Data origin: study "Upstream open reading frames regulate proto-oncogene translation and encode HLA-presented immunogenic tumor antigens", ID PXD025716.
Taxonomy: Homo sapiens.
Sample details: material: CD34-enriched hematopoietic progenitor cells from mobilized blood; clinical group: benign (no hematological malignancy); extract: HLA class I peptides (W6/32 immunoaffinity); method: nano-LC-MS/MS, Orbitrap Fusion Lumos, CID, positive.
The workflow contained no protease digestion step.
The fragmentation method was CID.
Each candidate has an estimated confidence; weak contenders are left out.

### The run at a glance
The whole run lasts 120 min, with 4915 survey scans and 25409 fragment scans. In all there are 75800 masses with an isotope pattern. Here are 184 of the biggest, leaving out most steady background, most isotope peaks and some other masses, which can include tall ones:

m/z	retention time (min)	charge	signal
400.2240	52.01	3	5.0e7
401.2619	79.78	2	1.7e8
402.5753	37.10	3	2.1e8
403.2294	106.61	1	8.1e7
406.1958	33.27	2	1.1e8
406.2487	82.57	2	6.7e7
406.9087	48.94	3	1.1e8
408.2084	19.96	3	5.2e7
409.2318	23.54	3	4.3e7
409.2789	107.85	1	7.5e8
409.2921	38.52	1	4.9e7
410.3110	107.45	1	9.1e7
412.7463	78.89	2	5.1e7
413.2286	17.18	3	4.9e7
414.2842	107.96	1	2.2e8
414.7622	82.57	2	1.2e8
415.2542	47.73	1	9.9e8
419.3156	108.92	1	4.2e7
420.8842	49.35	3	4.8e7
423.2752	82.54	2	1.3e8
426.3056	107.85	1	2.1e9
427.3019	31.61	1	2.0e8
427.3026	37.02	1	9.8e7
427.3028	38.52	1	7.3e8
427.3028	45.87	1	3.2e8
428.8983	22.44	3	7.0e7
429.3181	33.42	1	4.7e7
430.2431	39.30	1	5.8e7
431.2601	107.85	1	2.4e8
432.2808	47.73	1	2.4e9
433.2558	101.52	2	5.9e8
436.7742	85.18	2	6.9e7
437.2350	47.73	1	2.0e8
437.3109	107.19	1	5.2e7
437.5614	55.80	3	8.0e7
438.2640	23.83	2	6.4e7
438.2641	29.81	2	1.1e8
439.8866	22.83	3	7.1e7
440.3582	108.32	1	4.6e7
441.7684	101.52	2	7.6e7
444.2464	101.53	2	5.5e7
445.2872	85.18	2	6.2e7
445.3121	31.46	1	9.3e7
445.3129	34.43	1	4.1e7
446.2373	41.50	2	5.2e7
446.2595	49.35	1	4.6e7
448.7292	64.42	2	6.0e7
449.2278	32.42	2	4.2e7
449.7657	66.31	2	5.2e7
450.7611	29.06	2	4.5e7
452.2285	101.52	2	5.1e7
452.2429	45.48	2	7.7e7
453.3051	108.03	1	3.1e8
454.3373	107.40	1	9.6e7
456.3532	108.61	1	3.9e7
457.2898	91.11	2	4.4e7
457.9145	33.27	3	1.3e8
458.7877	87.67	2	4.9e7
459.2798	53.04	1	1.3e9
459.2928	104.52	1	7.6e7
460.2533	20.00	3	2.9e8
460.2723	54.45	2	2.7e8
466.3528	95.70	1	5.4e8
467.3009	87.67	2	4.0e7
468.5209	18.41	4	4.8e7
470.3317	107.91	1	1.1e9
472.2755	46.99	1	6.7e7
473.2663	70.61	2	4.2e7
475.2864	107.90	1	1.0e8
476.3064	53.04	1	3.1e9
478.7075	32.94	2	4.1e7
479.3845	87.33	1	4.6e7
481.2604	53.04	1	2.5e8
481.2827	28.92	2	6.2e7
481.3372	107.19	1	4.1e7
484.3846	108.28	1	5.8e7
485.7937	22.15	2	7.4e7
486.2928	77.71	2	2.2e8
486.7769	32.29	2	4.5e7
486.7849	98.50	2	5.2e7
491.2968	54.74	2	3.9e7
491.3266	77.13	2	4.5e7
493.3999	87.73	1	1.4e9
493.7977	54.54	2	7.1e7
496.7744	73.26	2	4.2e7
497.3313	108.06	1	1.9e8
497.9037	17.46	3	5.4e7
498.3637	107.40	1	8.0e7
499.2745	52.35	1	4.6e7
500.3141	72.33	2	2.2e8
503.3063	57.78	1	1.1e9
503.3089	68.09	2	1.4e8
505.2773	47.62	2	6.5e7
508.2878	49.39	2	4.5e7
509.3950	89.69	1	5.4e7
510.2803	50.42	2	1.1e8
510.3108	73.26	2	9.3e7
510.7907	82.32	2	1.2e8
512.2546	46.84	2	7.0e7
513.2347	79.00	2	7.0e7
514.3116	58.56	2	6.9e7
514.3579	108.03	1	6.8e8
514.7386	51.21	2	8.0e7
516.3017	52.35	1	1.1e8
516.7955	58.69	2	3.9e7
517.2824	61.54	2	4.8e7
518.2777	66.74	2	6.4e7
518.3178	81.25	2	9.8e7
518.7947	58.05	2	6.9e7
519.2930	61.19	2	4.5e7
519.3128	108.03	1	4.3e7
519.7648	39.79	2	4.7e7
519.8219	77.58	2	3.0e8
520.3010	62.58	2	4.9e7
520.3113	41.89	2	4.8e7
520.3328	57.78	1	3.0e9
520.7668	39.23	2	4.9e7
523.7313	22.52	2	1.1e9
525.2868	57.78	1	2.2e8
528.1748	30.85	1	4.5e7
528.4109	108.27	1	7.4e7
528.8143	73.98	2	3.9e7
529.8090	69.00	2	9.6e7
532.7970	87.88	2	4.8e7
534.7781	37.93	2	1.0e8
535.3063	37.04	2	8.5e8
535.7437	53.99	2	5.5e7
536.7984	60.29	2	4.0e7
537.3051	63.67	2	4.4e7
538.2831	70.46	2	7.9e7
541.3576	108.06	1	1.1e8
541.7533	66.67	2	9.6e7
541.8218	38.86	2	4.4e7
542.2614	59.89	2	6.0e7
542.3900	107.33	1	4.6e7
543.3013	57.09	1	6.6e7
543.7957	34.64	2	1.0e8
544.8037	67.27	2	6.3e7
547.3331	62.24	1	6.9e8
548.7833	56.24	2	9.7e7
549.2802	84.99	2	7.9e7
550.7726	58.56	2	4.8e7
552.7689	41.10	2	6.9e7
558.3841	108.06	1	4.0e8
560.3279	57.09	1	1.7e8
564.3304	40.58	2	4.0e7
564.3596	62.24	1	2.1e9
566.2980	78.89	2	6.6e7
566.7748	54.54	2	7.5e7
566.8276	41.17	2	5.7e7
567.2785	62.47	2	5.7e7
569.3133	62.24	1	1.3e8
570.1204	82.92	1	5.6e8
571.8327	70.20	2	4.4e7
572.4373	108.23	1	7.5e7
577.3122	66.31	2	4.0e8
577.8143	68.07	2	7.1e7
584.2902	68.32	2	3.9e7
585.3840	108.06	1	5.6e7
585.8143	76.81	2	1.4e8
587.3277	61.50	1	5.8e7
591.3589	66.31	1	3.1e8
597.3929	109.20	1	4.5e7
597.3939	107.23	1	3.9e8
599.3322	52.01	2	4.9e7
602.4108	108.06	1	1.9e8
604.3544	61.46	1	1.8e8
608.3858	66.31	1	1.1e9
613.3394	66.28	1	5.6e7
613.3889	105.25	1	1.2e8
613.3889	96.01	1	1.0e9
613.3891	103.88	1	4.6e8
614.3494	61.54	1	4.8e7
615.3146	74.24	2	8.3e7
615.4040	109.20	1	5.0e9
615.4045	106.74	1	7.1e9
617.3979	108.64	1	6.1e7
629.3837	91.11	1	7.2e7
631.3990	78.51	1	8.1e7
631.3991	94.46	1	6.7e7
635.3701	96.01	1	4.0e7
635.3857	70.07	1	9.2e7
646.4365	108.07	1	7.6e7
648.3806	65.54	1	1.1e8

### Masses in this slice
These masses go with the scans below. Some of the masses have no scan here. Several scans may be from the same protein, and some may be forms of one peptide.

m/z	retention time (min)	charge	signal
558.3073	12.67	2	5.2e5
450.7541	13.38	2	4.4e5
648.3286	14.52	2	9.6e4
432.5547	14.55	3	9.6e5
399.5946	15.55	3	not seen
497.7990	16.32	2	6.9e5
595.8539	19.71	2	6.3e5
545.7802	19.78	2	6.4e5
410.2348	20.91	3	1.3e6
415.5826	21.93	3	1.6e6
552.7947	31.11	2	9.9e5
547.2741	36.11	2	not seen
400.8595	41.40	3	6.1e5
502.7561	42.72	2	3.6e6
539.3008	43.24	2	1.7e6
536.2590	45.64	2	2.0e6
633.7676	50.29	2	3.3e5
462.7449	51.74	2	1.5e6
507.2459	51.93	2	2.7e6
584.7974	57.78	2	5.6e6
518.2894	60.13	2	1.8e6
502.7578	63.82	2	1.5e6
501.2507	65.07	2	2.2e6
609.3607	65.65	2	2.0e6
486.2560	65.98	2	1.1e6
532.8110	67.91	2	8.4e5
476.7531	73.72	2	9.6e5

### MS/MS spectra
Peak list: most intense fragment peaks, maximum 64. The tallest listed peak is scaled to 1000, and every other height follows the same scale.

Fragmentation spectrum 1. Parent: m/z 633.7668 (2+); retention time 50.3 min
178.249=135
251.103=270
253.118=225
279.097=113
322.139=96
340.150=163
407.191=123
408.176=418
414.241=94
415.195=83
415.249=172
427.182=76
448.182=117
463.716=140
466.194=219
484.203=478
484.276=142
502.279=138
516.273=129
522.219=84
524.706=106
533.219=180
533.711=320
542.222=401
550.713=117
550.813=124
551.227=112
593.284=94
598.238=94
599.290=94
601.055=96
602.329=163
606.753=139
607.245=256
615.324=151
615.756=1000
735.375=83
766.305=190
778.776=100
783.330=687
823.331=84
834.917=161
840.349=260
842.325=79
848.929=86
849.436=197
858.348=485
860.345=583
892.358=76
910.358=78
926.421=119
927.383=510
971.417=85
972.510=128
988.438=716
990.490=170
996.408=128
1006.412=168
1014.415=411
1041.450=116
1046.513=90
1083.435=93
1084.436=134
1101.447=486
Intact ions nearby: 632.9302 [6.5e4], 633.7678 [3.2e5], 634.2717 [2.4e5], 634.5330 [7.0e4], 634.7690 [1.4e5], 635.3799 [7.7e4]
Fragment annotation: 253.118 is y2 +SF | 340.150 is y3 +S | 427.182 is y4 +S | 484.203 is y5 +G | 860.345 is y8 +DNF | 988.438 is y9 +K | 279.097 is b2 +DY | 407.191 is b3 +K | 522.219 is b4 +D | 783.330 is b6 +NF | 840.349 is b7 +G | 927.383 is b8 +S | 1014.415 is b9 +S | 1101.447 is b10 +S | 551.227 is b10++ | 322.139 is y3-H2O | 466.194 is y5-H2O | 842.325 is y8-H2O | 971.417 is y9-NH3 | 766.305 is b6-NH3 | 823.331 is b7-NH3 | 910.358 is b8-NH3 | 996.408 is b9-H2O | 1083.435 is b10-H2O | 542.222 is b10-H2O++ | 251.103 is a2
Candidate peptides:
1. DYKDNFGSSSF (99%)

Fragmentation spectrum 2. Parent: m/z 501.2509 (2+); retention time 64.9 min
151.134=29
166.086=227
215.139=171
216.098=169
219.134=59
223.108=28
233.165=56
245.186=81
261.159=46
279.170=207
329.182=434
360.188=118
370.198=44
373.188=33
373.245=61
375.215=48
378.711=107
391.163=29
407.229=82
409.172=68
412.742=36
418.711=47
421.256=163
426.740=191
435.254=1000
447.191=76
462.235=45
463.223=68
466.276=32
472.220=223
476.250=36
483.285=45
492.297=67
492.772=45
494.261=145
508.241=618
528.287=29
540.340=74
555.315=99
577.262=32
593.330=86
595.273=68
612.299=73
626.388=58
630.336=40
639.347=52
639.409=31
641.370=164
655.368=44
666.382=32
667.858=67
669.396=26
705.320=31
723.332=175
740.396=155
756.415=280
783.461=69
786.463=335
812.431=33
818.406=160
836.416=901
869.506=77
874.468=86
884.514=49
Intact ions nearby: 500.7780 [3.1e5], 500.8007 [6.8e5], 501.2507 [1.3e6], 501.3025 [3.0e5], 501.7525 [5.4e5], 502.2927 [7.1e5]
Fragment annotation: 166.086 is y1 +F | 279.170 is y2 +I | 407.229 is y3 +Q | 494.261 is y4 +S | 593.330 is y5 +V | 409.172 is b4 | 508.241 is b5 +V | 595.273 is b6 +S | 723.332 is b7 +Q | 836.416 is b8 +I | 261.159 is y2-H2O | 476.250 is y4-H2O | 391.163 is b4-H2O | 577.262 is b6-H2O | 705.320 is b7-H2O | 818.406 is b8-H2O | 223.108 is a2 | 329.182 is int(SQI)
Candidate peptides:
1. SYGTVSQIF (99%)

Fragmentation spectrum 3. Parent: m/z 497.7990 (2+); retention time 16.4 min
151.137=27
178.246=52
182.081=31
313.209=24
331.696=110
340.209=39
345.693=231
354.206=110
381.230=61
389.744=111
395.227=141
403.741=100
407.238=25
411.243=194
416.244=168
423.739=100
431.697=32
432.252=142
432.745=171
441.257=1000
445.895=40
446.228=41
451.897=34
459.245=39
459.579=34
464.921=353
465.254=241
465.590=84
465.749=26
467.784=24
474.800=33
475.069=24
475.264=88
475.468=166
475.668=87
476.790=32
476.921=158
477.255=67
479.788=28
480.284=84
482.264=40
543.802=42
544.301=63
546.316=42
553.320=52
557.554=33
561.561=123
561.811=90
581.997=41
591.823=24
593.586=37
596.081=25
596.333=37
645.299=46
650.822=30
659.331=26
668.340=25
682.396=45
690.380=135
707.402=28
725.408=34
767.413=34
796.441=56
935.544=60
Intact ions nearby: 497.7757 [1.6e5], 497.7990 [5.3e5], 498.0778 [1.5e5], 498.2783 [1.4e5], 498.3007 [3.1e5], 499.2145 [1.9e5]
Fragment annotation: 482.264 is y5 | 682.396 is y7 +IS | 313.209 is b2 +RR | 707.402 is b6 | 354.206 is b6++ | 403.741 is b7++ +V | 432.252 is b8++ +G | 407.238 is y4-H2O | 553.320 is b5-NH3 | 690.380 is b6-NH3 | 345.693 is b6-NH3++ | 395.227 is b7-NH3++ | 423.739 is b8-NH3++
Candidate peptides:
1. RRISGHVGI (99%)

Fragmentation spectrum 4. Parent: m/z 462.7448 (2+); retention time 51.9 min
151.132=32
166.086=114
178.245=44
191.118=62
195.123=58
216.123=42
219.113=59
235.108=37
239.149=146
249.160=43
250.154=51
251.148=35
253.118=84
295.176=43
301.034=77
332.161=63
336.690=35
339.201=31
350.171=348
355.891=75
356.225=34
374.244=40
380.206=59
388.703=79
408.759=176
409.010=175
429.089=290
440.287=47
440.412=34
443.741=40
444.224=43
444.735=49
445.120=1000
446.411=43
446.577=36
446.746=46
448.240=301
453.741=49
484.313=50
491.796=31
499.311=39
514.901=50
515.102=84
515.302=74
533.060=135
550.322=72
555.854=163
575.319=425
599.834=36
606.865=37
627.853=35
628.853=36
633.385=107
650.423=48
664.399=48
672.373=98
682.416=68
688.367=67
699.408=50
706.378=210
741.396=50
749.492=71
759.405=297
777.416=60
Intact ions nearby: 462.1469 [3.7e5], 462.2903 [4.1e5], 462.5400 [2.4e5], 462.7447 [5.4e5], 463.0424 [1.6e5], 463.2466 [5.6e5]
Fragment annotation: 166.086 is y1 +F | 253.118 is y2 +S | 350.171 is y3 +P | 706.378 is y6 +KDL | 777.416 is y7 +A | 219.113 is b2 +FA | 575.319 is b5 +KDL | 672.373 is b6 +P | 336.690 is b6++ | 759.405 is b7 +S | 380.206 is b7++ | 235.108 is y2-H2O | 332.161 is y3-H2O | 688.367 is y6-H2O | 444.224 is b4-H2O | 741.396 is b7-H2O | 191.118 is a2 | 453.741 is precursor-H2O++
Candidate peptides:
1. FAKDLPSF (99%)

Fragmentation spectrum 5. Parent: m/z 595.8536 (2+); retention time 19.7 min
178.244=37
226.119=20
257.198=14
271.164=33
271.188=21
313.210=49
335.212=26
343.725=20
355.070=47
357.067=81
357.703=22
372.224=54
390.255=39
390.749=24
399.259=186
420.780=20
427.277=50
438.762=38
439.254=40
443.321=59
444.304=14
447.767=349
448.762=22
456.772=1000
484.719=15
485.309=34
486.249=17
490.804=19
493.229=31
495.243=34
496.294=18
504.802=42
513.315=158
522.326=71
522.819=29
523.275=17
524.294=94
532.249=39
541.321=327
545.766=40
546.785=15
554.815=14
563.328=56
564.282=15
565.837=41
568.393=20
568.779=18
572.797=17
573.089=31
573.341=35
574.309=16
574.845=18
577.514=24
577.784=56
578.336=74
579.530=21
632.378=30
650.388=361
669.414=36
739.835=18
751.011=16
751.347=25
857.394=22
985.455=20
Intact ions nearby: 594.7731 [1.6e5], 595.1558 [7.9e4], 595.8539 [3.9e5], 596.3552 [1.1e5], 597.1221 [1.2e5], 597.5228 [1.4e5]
Fragment annotation: 650.388 is y5 | 313.210 is b2 +RR | 541.321 is b4 +LD | 271.164 is b4++ | 669.414 is b5 +K | 335.212 is b5++ | 399.259 is b6++ +K | 456.772 is b7++ +D | 513.315 is b8++ +L | 632.378 is y5-H2O | 524.294 is b4-NH3 | 390.255 is b6-H2O++ | 390.749 is b6-NH3++ | 447.767 is b7-H2O++ | 504.802 is b8-NH3++ | 257.198 is int(KK) | 372.224 is int(DKK) | 485.309 is int(LDKK)
Candidate peptides:
1. RRLDKKDLF (99%)

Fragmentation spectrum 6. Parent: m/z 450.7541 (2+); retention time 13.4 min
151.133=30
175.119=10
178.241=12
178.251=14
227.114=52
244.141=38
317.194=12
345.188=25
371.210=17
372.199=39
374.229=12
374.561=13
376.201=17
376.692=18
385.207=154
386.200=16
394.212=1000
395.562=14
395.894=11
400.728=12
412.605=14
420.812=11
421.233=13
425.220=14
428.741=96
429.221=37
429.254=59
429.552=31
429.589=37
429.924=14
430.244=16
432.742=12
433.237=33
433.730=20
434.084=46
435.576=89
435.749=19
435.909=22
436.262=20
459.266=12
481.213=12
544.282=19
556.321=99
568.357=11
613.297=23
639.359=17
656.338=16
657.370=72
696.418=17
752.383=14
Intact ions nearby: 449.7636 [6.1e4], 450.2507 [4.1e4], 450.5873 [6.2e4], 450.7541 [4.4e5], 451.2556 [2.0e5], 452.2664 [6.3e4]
Fragment annotation: 459.266 is y4 | 556.321 is y5 +P | 657.370 is y6 +T | 244.141 is b2 +SR | 345.188 is b3 +T | 385.207 is b7++ | 639.359 is y6-H2O | 227.114 is b2-NH3 | 752.383 is b7-NH3 | 376.201 is b7-H2O++ | 376.692 is b7-NH3++ | 317.194 is a3
Candidate peptides:
1. SRTPGNRI (99%)

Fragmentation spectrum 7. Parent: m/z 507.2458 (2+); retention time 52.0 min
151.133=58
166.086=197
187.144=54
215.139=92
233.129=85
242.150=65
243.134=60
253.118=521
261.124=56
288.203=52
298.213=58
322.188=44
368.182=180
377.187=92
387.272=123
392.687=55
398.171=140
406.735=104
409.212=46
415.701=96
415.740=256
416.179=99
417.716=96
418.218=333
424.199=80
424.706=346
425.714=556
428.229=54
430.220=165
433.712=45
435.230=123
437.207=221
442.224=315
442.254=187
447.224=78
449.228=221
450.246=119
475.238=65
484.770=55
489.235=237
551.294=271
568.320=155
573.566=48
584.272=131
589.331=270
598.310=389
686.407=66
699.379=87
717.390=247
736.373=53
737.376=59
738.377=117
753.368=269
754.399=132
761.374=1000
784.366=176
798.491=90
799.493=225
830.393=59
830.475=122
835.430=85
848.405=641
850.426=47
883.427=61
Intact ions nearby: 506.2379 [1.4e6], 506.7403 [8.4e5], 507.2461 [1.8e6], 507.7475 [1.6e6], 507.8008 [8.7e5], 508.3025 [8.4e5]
Fragment annotation: 166.086 is y1 +F | 253.118 is y2 +S | 416.179 is y3 +Y | 584.272 is y5 +PA | 430.220 is b3 +RWS | 598.310 is b5 +PA | 761.374 is b6 +Y | 848.405 is b7 +S | 424.706 is b7++ | 398.171 is y3-H2O | 830.393 is b7-H2O | 415.701 is b7-H2O++
Candidate peptides:
1. RWSPAYSF (99%)

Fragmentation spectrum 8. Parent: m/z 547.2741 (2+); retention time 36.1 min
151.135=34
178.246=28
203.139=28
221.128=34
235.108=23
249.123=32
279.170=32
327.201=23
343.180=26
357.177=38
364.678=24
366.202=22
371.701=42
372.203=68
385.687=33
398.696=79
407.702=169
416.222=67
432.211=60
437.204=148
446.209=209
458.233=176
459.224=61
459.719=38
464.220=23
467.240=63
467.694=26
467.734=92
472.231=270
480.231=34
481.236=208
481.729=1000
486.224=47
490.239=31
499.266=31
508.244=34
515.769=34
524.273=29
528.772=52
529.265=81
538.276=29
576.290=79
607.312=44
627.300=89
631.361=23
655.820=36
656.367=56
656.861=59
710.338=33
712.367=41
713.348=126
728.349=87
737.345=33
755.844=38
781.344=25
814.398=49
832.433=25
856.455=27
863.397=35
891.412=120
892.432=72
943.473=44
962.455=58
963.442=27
Fragment annotation: 203.139 is y2 +AL | 366.202 is y3 +Y | 480.231 is b4 | 627.300 is b5 +F | 728.349 is b6 +T | 364.678 is b6++ | 891.412 is b7 +Y | 446.209 is b7++ | 962.455 is b8 +A | 481.729 is b8++ | 710.338 is b6-H2O | 437.204 is b7-H2O++
Candidate peptides:
1. GRHEFTYAL (99%)

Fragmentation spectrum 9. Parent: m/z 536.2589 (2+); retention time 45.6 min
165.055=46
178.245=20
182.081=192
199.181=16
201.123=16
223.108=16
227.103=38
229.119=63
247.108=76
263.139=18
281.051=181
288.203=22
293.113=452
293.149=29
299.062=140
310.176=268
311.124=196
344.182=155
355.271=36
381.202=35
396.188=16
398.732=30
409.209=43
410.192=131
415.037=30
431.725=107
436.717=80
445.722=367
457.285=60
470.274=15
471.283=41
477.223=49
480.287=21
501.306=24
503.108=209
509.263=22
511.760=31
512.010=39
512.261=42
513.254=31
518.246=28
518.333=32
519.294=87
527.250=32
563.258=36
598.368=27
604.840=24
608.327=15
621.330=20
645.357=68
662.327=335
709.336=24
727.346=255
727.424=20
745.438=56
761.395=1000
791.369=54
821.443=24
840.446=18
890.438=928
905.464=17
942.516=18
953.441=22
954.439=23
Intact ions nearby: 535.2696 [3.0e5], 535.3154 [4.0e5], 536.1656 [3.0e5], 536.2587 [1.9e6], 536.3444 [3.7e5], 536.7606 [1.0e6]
Fragment annotation: 182.081 is y1 +Y | 311.124 is y2 +E | 410.192 is y3 +V | 509.263 is y4 +V | 563.258 is b5 | 662.327 is b6 +V | 761.395 is b7 +V | 381.202 is b7++ | 890.438 is b8 +E | 445.722 is b8++ | 293.113 is y2-H2O | 436.717 is b8-H2O++ | 527.250 is precursor-H2O++ | 201.123 is int(VE-CO) | 229.119 is int(VE)
Candidate peptides:
1. SRGDFVVEY (99%)

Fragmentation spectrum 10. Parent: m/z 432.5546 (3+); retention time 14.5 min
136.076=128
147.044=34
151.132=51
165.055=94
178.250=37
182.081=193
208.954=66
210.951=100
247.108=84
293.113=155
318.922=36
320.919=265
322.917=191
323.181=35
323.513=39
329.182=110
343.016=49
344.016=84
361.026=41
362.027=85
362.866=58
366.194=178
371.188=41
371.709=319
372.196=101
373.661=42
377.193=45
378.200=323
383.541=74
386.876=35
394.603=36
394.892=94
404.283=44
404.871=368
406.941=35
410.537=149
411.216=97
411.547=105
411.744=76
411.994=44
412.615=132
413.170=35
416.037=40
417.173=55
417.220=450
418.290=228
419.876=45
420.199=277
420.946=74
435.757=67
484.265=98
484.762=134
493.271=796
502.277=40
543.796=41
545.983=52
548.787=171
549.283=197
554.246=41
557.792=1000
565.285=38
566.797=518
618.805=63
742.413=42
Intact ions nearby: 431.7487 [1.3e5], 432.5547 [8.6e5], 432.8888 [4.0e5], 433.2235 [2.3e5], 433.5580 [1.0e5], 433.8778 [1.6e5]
Fragment annotation: 182.081 is y1 +Y | 554.246 is y4 +KDE | 742.413 is b5 | 371.709 is b5++ | 435.757 is b6++ +K | 493.271 is b7++ +D | 557.792 is b8++ +E | 293.113 is y2-H2O | 484.265 is b7-H2O++ | 484.762 is b7-NH3++ | 548.787 is b8-H2O++ | 549.283 is b8-NH3++ | 136.076 is imm Y
Candidate peptides:
1. RRKWDKDEY (99%)

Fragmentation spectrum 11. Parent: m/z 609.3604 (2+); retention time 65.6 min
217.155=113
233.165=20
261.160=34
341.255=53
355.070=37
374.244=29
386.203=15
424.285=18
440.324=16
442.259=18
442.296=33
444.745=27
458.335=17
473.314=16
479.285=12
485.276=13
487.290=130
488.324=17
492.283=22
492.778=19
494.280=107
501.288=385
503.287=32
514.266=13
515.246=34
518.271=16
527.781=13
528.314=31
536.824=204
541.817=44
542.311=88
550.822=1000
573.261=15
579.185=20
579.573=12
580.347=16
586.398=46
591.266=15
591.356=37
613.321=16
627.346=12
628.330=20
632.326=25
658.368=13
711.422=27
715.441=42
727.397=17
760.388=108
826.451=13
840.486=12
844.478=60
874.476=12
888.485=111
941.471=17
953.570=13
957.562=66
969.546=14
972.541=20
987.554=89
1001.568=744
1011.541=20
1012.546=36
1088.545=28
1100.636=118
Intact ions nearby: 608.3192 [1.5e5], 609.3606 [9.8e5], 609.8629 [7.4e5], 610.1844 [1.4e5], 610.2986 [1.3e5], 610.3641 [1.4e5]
Fragment annotation: 217.155 is y2 +VV | 458.335 is y4 +KI | 586.398 is y5 +Q | 715.441 is y6 +E | 844.478 is y7 +E | 957.562 is y8 +I | 479.285 is y8++ | 261.160 is b2 +FL | 374.244 is b3 +I | 503.287 is b4 +E | 632.326 is b5 +E | 760.388 is b6 +Q | 888.485 is b7 +K | 444.745 is b7++ | 1001.568 is b8 +I | 501.288 is b8++ | 1100.636 is b9 +V | 550.822 is b9++ | 440.324 is y4-H2O | 485.276 is b4-H2O | 492.283 is b8-H2O++ | 492.778 is b8-NH3++ | 541.817 is b9-H2O++ | 542.311 is b9-NH3++ | 233.165 is a2 | 341.255 is int(KIV) | 386.203 is int(EQK) | 515.246 is int(EEQK)
Candidate peptides:
1. FLIEEQKIVV (99%)
Looks chimeric with: KFDDIRIYF (2+), giving 711.422 is y5 | 826.451 is y6 | 941.471 is y7 | 1088.545 is y8

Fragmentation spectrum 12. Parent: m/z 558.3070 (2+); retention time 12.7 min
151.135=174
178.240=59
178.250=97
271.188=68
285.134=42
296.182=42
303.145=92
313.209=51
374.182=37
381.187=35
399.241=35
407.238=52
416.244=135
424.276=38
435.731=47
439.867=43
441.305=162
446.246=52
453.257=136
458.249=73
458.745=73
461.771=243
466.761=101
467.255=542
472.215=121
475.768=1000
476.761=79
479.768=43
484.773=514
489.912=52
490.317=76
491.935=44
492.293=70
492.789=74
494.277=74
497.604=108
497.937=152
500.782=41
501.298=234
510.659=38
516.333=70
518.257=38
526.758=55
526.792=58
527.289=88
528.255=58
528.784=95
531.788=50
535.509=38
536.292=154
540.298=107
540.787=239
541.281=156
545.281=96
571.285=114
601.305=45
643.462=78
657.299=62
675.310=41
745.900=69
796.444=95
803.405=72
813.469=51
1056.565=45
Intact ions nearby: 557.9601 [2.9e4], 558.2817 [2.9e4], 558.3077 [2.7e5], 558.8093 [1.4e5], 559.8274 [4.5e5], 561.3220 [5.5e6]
Fragment annotation: 303.145 is y2 +HF | 374.182 is y3 +A | 675.310 is y6 +EAT | 803.405 is y7 +K | 313.209 is b2 +RR | 441.305 is b3 +K | 813.469 is b7 | 407.238 is b7++ | 475.768 is b8++ +H | 285.134 is y2-H2O | 528.255 is y5-H2O | 657.299 is y6-H2O | 296.182 is b2-NH3 | 424.276 is b3-NH3 | 796.444 is b7-NH3 | 466.761 is b8-H2O++ | 467.255 is b8-NH3++ | 381.187 is int(ATAH)
Candidate peptides:
1. RRKEATAHF (99%)

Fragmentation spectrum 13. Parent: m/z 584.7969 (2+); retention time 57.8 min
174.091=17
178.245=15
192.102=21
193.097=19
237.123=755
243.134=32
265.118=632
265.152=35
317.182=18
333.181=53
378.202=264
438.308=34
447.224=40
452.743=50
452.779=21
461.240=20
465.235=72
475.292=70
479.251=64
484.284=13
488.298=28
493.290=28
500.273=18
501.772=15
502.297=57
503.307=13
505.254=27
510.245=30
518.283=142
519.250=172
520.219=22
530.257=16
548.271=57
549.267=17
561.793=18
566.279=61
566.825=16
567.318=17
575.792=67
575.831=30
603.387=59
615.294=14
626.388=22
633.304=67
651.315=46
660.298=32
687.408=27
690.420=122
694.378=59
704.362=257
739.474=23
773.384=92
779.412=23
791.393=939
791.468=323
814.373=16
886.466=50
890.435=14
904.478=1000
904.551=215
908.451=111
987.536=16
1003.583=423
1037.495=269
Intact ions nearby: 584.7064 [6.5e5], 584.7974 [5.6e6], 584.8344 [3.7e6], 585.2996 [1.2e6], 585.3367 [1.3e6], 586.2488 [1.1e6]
Fragment annotation: 518.283 is y4 | 704.362 is y5 +W | 791.393 is y6 +S | 904.478 is y7 +I | 452.743 is y7++ | 265.118 is b2 +TY | 378.202 is b3 +I | 465.235 is b4 +S | 651.315 is b5 +W | 779.412 is b6 +K | 908.451 is b7 +E | 1037.495 is b8 +E | 519.250 is b8++ | 243.134 is y2-H2O | 500.273 is y4-H2O | 773.384 is y6-H2O | 886.466 is y7-H2O | 447.224 is b4-H2O | 633.304 is b5-H2O | 890.435 is b7-H2O | 510.245 is b8-H2O++ | 237.123 is a2 | 575.792 is precursor-H2O++
Candidate peptides:
1. TYISWKEEL (99%)
Looks chimeric with: TYITSKPIVF (2+), giving 265.152 is y2 | 475.292 is y4 | 479.251 is b4 | 566.279 is b5 | 603.387 is y5 | 690.420 is y6 | 694.378 is b6 | 791.468 is y7 | 904.551 is y8 | 1003.583 is b9

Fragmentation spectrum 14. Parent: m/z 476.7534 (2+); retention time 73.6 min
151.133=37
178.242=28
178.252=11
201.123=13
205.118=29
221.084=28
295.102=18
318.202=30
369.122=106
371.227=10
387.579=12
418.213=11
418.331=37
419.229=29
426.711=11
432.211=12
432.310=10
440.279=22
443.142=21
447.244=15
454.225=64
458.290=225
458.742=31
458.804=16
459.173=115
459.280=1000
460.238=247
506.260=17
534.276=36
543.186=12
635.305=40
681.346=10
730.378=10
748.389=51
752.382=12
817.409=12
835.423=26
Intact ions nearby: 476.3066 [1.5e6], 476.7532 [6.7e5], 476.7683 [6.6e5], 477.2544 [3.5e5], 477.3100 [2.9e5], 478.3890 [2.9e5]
Fragment annotation: 205.118 is y2 +SV | 318.202 is y3 +I | 447.244 is y4 +E | 534.276 is y5 +S | 681.346 is y6 +F | 752.382 is y7 +A | 201.123 is b2 +SL | 419.229 is b4 +AF | 506.260 is b5 +S | 635.305 is b6 +E | 748.389 is b7 +I | 835.423 is b8 +S | 730.378 is b7-H2O | 817.409 is b8-H2O
Candidate peptides:
1. SLAFSEISV (80%)
2. TVFASELSV (10%)
More than one sequence is compatible with the scan.

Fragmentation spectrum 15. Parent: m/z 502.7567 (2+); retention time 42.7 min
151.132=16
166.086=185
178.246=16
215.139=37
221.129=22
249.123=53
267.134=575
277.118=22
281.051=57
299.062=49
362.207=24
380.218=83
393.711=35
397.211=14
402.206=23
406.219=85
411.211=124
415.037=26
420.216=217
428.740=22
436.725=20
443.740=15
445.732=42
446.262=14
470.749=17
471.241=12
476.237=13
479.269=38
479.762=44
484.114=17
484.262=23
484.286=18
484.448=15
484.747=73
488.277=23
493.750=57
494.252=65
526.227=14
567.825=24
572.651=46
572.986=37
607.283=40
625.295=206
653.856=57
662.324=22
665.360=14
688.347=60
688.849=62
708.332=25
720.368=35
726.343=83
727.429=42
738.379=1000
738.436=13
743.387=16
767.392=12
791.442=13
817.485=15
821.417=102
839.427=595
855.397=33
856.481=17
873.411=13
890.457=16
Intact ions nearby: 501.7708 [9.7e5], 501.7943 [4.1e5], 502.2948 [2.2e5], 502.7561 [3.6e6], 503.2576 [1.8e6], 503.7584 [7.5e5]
Fragment annotation: 166.086 is y1 +F | 267.134 is y2 +T | 380.218 is y3 +I | 526.227 is b5 | 625.295 is b6 +V | 738.379 is b7 +I | 839.427 is b8 +T | 420.216 is b8++ | 249.123 is y2-H2O | 362.207 is y3-H2O | 393.711 is y7-H2O++ | 607.283 is b6-H2O | 720.368 is b7-H2O | 821.417 is b8-H2O | 411.211 is b8-H2O++ | 493.750 is precursor-H2O++ | 215.139 is int(IT) | 494.252 is precursor-H2O++ iso1
Candidate peptides:
1. AEHSTVITF (99%)

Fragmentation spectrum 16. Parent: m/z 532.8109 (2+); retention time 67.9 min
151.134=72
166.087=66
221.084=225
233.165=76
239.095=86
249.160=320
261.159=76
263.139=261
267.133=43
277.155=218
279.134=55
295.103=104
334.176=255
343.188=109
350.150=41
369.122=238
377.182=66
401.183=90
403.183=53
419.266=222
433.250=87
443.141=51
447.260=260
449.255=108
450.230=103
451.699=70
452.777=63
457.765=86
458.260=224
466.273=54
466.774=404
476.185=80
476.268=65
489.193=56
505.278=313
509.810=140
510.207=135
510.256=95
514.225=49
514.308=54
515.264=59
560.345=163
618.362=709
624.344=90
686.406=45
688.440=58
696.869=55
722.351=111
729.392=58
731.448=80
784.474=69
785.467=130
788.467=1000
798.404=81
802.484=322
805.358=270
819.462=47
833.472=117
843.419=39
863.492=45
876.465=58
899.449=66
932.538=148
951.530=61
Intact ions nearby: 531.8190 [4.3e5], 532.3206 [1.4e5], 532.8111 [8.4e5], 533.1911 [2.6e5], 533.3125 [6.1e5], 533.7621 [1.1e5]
Fragment annotation: 166.087 is y1 +F | 263.139 is y2 +P | 377.182 is y3 +N | 505.278 is y4 +K | 618.362 is y5 +L | 731.448 is y6 +L | 788.467 is y7 +G | 951.530 is y8 +Y | 476.268 is y8++ | 277.155 is b2 +IY | 334.176 is b3 +G | 447.260 is b4 +L | 560.345 is b5 +L | 688.440 is b6 +K | 802.484 is b7 +N | 784.474 is b7-H2O | 249.160 is a2 | 419.266 is a4
Candidate peptides:
1. IYGLLKNPF (99%)

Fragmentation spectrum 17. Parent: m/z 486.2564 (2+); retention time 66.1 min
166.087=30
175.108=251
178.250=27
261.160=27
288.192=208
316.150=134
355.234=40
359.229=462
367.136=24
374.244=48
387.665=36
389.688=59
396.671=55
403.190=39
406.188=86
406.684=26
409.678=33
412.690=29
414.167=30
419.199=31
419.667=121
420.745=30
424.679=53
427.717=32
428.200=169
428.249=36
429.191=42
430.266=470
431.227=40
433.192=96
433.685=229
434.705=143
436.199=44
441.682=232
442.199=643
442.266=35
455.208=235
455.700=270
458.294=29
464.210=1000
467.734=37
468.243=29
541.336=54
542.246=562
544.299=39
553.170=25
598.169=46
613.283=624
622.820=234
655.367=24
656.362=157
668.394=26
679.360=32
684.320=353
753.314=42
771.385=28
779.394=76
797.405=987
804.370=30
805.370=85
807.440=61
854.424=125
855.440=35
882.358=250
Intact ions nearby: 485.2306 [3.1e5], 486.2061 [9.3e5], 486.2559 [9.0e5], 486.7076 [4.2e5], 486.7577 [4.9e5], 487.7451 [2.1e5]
Fragment annotation: 175.108 is y2 +GV | 288.192 is y3 +I | 359.229 is y4 +A | 430.266 is y5 +A | 656.362 is y7 +PE | 771.385 is y8 +D | 316.150 is b3 +SLD | 542.246 is b5 +PE | 613.283 is b6 +A | 684.320 is b7 +A | 797.405 is b8 +I | 854.424 is b9 +G | 779.394 is b8-H2O
Candidate peptides:
1. SLDPEAAIGV (99%)

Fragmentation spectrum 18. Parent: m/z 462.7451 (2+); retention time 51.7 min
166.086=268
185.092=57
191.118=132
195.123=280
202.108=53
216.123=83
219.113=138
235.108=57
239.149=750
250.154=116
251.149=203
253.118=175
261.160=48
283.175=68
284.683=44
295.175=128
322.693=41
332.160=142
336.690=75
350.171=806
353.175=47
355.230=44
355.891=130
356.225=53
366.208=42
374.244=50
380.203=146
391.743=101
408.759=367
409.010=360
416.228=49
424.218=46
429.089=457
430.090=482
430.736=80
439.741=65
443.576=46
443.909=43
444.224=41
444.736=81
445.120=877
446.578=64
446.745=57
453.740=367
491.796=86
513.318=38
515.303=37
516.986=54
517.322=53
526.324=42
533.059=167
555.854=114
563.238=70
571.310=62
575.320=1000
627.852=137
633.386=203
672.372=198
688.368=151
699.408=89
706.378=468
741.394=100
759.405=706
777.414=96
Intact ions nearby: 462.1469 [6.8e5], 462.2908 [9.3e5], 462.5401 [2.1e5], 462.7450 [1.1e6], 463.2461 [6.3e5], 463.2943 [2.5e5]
Same precursor as scan 4 and at about the same time. Recurring here: that scan's b6++, b7, b7++, y1, y2, y3, y6 and y7.
Fragment annotation: 166.086 is y1 +F | 253.118 is y2 +S | 350.171 is y3 +P | 706.378 is y6 +KDL | 777.414 is y7 +A | 219.113 is b2 +FA | 575.320 is b5 +KDL | 672.372 is b6 +P | 336.690 is b6++ | 759.405 is b7 +S | 380.203 is b7++ | 235.108 is y2-H2O | 332.160 is y3-H2O | 688.368 is y6-H2O | 444.224 is b4-H2O | 741.394 is b7-H2O | 191.118 is a2 | 453.740 is precursor-H2O++ | 185.092 is int(PS)
Candidate peptides:
1. FAKDLPSF (99%)

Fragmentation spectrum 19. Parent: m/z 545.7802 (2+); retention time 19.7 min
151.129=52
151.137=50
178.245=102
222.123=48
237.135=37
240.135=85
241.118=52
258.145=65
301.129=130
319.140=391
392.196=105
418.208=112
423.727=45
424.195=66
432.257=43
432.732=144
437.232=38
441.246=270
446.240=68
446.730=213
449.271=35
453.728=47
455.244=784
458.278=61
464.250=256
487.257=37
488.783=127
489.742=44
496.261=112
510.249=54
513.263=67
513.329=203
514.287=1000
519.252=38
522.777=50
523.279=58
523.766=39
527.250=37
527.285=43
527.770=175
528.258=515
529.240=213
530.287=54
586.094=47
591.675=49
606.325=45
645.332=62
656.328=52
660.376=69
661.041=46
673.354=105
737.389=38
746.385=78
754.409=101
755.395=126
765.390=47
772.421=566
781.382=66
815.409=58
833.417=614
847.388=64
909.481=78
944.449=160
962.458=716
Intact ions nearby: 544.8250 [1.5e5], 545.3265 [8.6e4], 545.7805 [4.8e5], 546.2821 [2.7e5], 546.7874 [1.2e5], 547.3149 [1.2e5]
Fragment annotation: 319.140 is y2 +HY | 418.208 is y3 +V | 645.332 is y5 +VQ | 746.385 is y6 +T | 833.417 is y7 +S | 962.458 is y8 +E | 258.145 is b2 +KE | 673.354 is b6 | 772.421 is b7 +V | 909.481 is b8 +H | 455.244 is b8++ | 301.129 is y2-H2O | 528.258 is y4-H2O | 529.240 is y4-NH3 | 815.409 is y7-H2O | 944.449 is y8-H2O | 240.135 is b2-H2O | 241.118 is b2-NH3 | 527.285 is b5-H2O | 656.328 is b6-NH3 | 754.409 is b7-H2O | 755.395 is b7-NH3 | 446.240 is b8-H2O++ | 446.730 is b8-NH3++ | 237.135 is int(VH)
Candidate peptides:
1. KESTVQVHY (99%)

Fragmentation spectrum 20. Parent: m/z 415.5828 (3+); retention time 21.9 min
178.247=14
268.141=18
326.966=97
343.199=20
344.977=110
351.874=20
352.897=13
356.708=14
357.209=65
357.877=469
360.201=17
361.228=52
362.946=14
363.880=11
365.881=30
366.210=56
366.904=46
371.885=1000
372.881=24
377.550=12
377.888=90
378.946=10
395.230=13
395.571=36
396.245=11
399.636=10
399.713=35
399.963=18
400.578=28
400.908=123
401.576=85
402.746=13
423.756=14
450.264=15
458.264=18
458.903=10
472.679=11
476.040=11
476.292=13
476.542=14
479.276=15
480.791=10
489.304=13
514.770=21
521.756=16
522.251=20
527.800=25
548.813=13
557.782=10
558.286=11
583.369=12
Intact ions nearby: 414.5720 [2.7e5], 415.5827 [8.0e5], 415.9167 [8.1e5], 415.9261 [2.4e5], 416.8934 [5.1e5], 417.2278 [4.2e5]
Fragment annotation: 489.304 is y7++ | 268.141 is b2 +[-17.0265]-QR | 479.276 is b7++ | 583.369 is y4-NH3 | 423.756 is y6-H2O++ | 480.791 is y7-NH3++ | 548.813 is b8-NH3++
Candidate peptides:
1. [-17.0265]-QRLTYRRRL (90%)

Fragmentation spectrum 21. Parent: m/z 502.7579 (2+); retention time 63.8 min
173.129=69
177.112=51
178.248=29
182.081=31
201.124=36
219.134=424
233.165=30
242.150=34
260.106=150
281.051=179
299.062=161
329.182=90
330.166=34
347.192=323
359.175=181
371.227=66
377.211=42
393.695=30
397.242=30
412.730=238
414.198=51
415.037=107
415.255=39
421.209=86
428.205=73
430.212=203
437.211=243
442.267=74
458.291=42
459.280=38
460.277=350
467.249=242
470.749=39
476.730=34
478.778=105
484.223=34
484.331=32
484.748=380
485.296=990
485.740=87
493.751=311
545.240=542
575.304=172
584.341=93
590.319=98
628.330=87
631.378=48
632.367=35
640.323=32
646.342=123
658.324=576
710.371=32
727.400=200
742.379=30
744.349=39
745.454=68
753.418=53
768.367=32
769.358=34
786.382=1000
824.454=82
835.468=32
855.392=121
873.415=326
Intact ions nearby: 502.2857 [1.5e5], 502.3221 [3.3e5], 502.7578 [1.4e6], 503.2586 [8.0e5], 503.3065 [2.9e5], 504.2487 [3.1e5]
Fragment annotation: 219.134 is y2 +SI | 347.192 is y3 +Q | 460.277 is y4 +L | 575.304 is y5 +D | 646.342 is y6 +A | 260.106 is b2 +MQ | 359.175 is b3 +V | 430.212 is b4 +A | 545.240 is b5 +D | 658.324 is b6 +L | 786.382 is b7 +Q | 873.415 is b8 +S | 201.124 is y2-H2O | 329.182 is y3-H2O | 330.166 is y3-NH3 | 442.267 is y4-H2O | 628.330 is y6-H2O | 727.400 is y7-H2O | 768.367 is b7-H2O | 769.358 is b7-NH3 | 493.751 is precursor-H2O++ | 242.150 is int(LQ) | 414.198 is int(QVAD)
Candidate peptides:
1. MQVADLQSI (99%)

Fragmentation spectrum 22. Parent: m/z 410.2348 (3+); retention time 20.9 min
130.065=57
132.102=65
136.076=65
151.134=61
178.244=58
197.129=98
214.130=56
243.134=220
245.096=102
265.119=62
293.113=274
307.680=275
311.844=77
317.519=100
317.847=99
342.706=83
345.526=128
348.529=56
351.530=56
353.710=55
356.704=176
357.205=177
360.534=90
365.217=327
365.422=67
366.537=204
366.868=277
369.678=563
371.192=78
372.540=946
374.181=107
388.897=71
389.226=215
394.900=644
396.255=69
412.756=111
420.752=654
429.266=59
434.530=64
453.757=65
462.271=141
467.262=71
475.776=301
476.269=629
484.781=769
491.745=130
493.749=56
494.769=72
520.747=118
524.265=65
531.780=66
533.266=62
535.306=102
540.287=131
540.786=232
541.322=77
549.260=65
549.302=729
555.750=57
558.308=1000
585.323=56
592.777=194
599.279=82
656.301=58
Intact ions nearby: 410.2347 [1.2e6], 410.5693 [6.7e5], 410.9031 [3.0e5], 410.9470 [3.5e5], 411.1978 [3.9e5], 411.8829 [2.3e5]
Fragment annotation: 132.102 is y1 +L | 214.130 is b3++ +RRN | 356.704 is b5++ +VW | 420.752 is b6++ +K | 484.781 is b7++ +Q | 549.302 is b8++ +E | 243.134 is y2-H2O | 371.192 is y3-H2O | 475.776 is b7-H2O++ | 476.269 is b7-NH3++ | 540.786 is b8-NH3++
Candidate peptides:
1. RRNVWKQEL (99%)

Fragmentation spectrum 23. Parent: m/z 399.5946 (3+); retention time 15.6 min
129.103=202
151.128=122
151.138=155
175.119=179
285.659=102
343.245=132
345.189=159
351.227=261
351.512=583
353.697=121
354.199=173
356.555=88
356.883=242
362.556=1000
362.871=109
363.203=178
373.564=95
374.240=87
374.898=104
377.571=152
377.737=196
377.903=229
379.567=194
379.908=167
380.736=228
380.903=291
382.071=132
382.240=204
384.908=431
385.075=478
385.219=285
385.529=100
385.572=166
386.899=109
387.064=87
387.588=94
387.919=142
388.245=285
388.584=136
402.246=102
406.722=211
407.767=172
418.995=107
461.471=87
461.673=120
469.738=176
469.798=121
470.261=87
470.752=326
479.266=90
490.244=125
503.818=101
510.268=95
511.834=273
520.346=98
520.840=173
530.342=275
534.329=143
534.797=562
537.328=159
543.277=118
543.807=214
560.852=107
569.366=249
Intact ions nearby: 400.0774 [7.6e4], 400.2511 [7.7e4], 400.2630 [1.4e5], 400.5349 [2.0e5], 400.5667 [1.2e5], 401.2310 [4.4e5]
Fragment annotation: 175.119 is y1 +R | 402.246 is y3 +LN | 530.342 is y4 +K | 520.840 is y8++ | 511.834 is b8++ | 385.219 is y3-NH3 | 537.328 is b4-NH3
Candidate peptides:
1. RRQIIKLNR (90%)

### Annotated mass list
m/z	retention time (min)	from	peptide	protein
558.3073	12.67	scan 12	RRKEATAHF	TXLNG
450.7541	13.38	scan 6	SRTPGNRI	RPL34
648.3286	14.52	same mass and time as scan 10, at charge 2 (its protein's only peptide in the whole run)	RRKWDKDEY	ZMAT2 (rests on one peptide)
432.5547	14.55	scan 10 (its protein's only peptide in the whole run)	RRKWDKDEY	ZMAT2 (rests on one peptide)
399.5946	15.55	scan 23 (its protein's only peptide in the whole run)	RRQIIKLNR	MFF (rests on one peptide)
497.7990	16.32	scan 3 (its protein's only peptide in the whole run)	RRISGHVGI	WDR6 (rests on one peptide)
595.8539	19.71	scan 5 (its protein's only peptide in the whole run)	RRLDKKDLF	CPNE2 (rests on one peptide)
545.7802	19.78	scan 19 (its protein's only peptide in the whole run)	KESTVQVHY	CD3D (rests on one peptide)
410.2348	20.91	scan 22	RRNVWKQEL	C4orf33
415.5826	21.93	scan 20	[-17.0265]-QRLTYRRRL	RPL34
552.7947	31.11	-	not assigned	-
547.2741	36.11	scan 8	GRHEFTYAL	MAN2C1
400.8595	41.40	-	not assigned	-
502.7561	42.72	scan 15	AEHSTVITF	VPS13C (or a close relative)
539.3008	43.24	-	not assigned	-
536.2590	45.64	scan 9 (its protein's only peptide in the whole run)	SRGDFVVEY	KMT5A (rests on one peptide)
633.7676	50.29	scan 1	DYKDNFGSSSF	CDK13
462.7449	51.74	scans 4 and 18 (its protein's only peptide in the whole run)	FAKDLPSF	CRACD (rests on one peptide)
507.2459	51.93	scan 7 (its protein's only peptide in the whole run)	RWSPAYSF	DAGLB (rests on one peptide)
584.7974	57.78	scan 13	TYISWKEEL	VPS13C
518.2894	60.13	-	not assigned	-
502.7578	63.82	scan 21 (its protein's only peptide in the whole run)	MQVADLQSI	SP1 (rests on one peptide)
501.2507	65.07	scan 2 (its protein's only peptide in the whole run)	SYGTVSQIF	CLEC5A (rests on one peptide)
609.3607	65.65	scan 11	FLIEEQKIVV	RPL34
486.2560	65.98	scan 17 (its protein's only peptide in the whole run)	SLDPEAAIGV	STX16 (rests on one peptide)
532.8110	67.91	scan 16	IYGLLKNPF	YME1L1
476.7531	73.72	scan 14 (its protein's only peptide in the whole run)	SLAFSEISV (uncertain)	C9, if the peptide is right (rests on one peptide)

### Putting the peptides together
- Scans 6, 11 and 20: 3 peptides of Large ribosomal subunit protein eL34 (RPL34, P49207). These scans cover residues 3-11, 23-30 and 95-104 of its 117 residues.
- Scans 13 and 15: 2 peptides of Intermembrane lipid transfer protein VPS13C (VPS13C, Q709C8). These scans cover residues 2607-2615 and 2959-2967 of its 3753 residues. 1 of the peptides could also come from a close relative.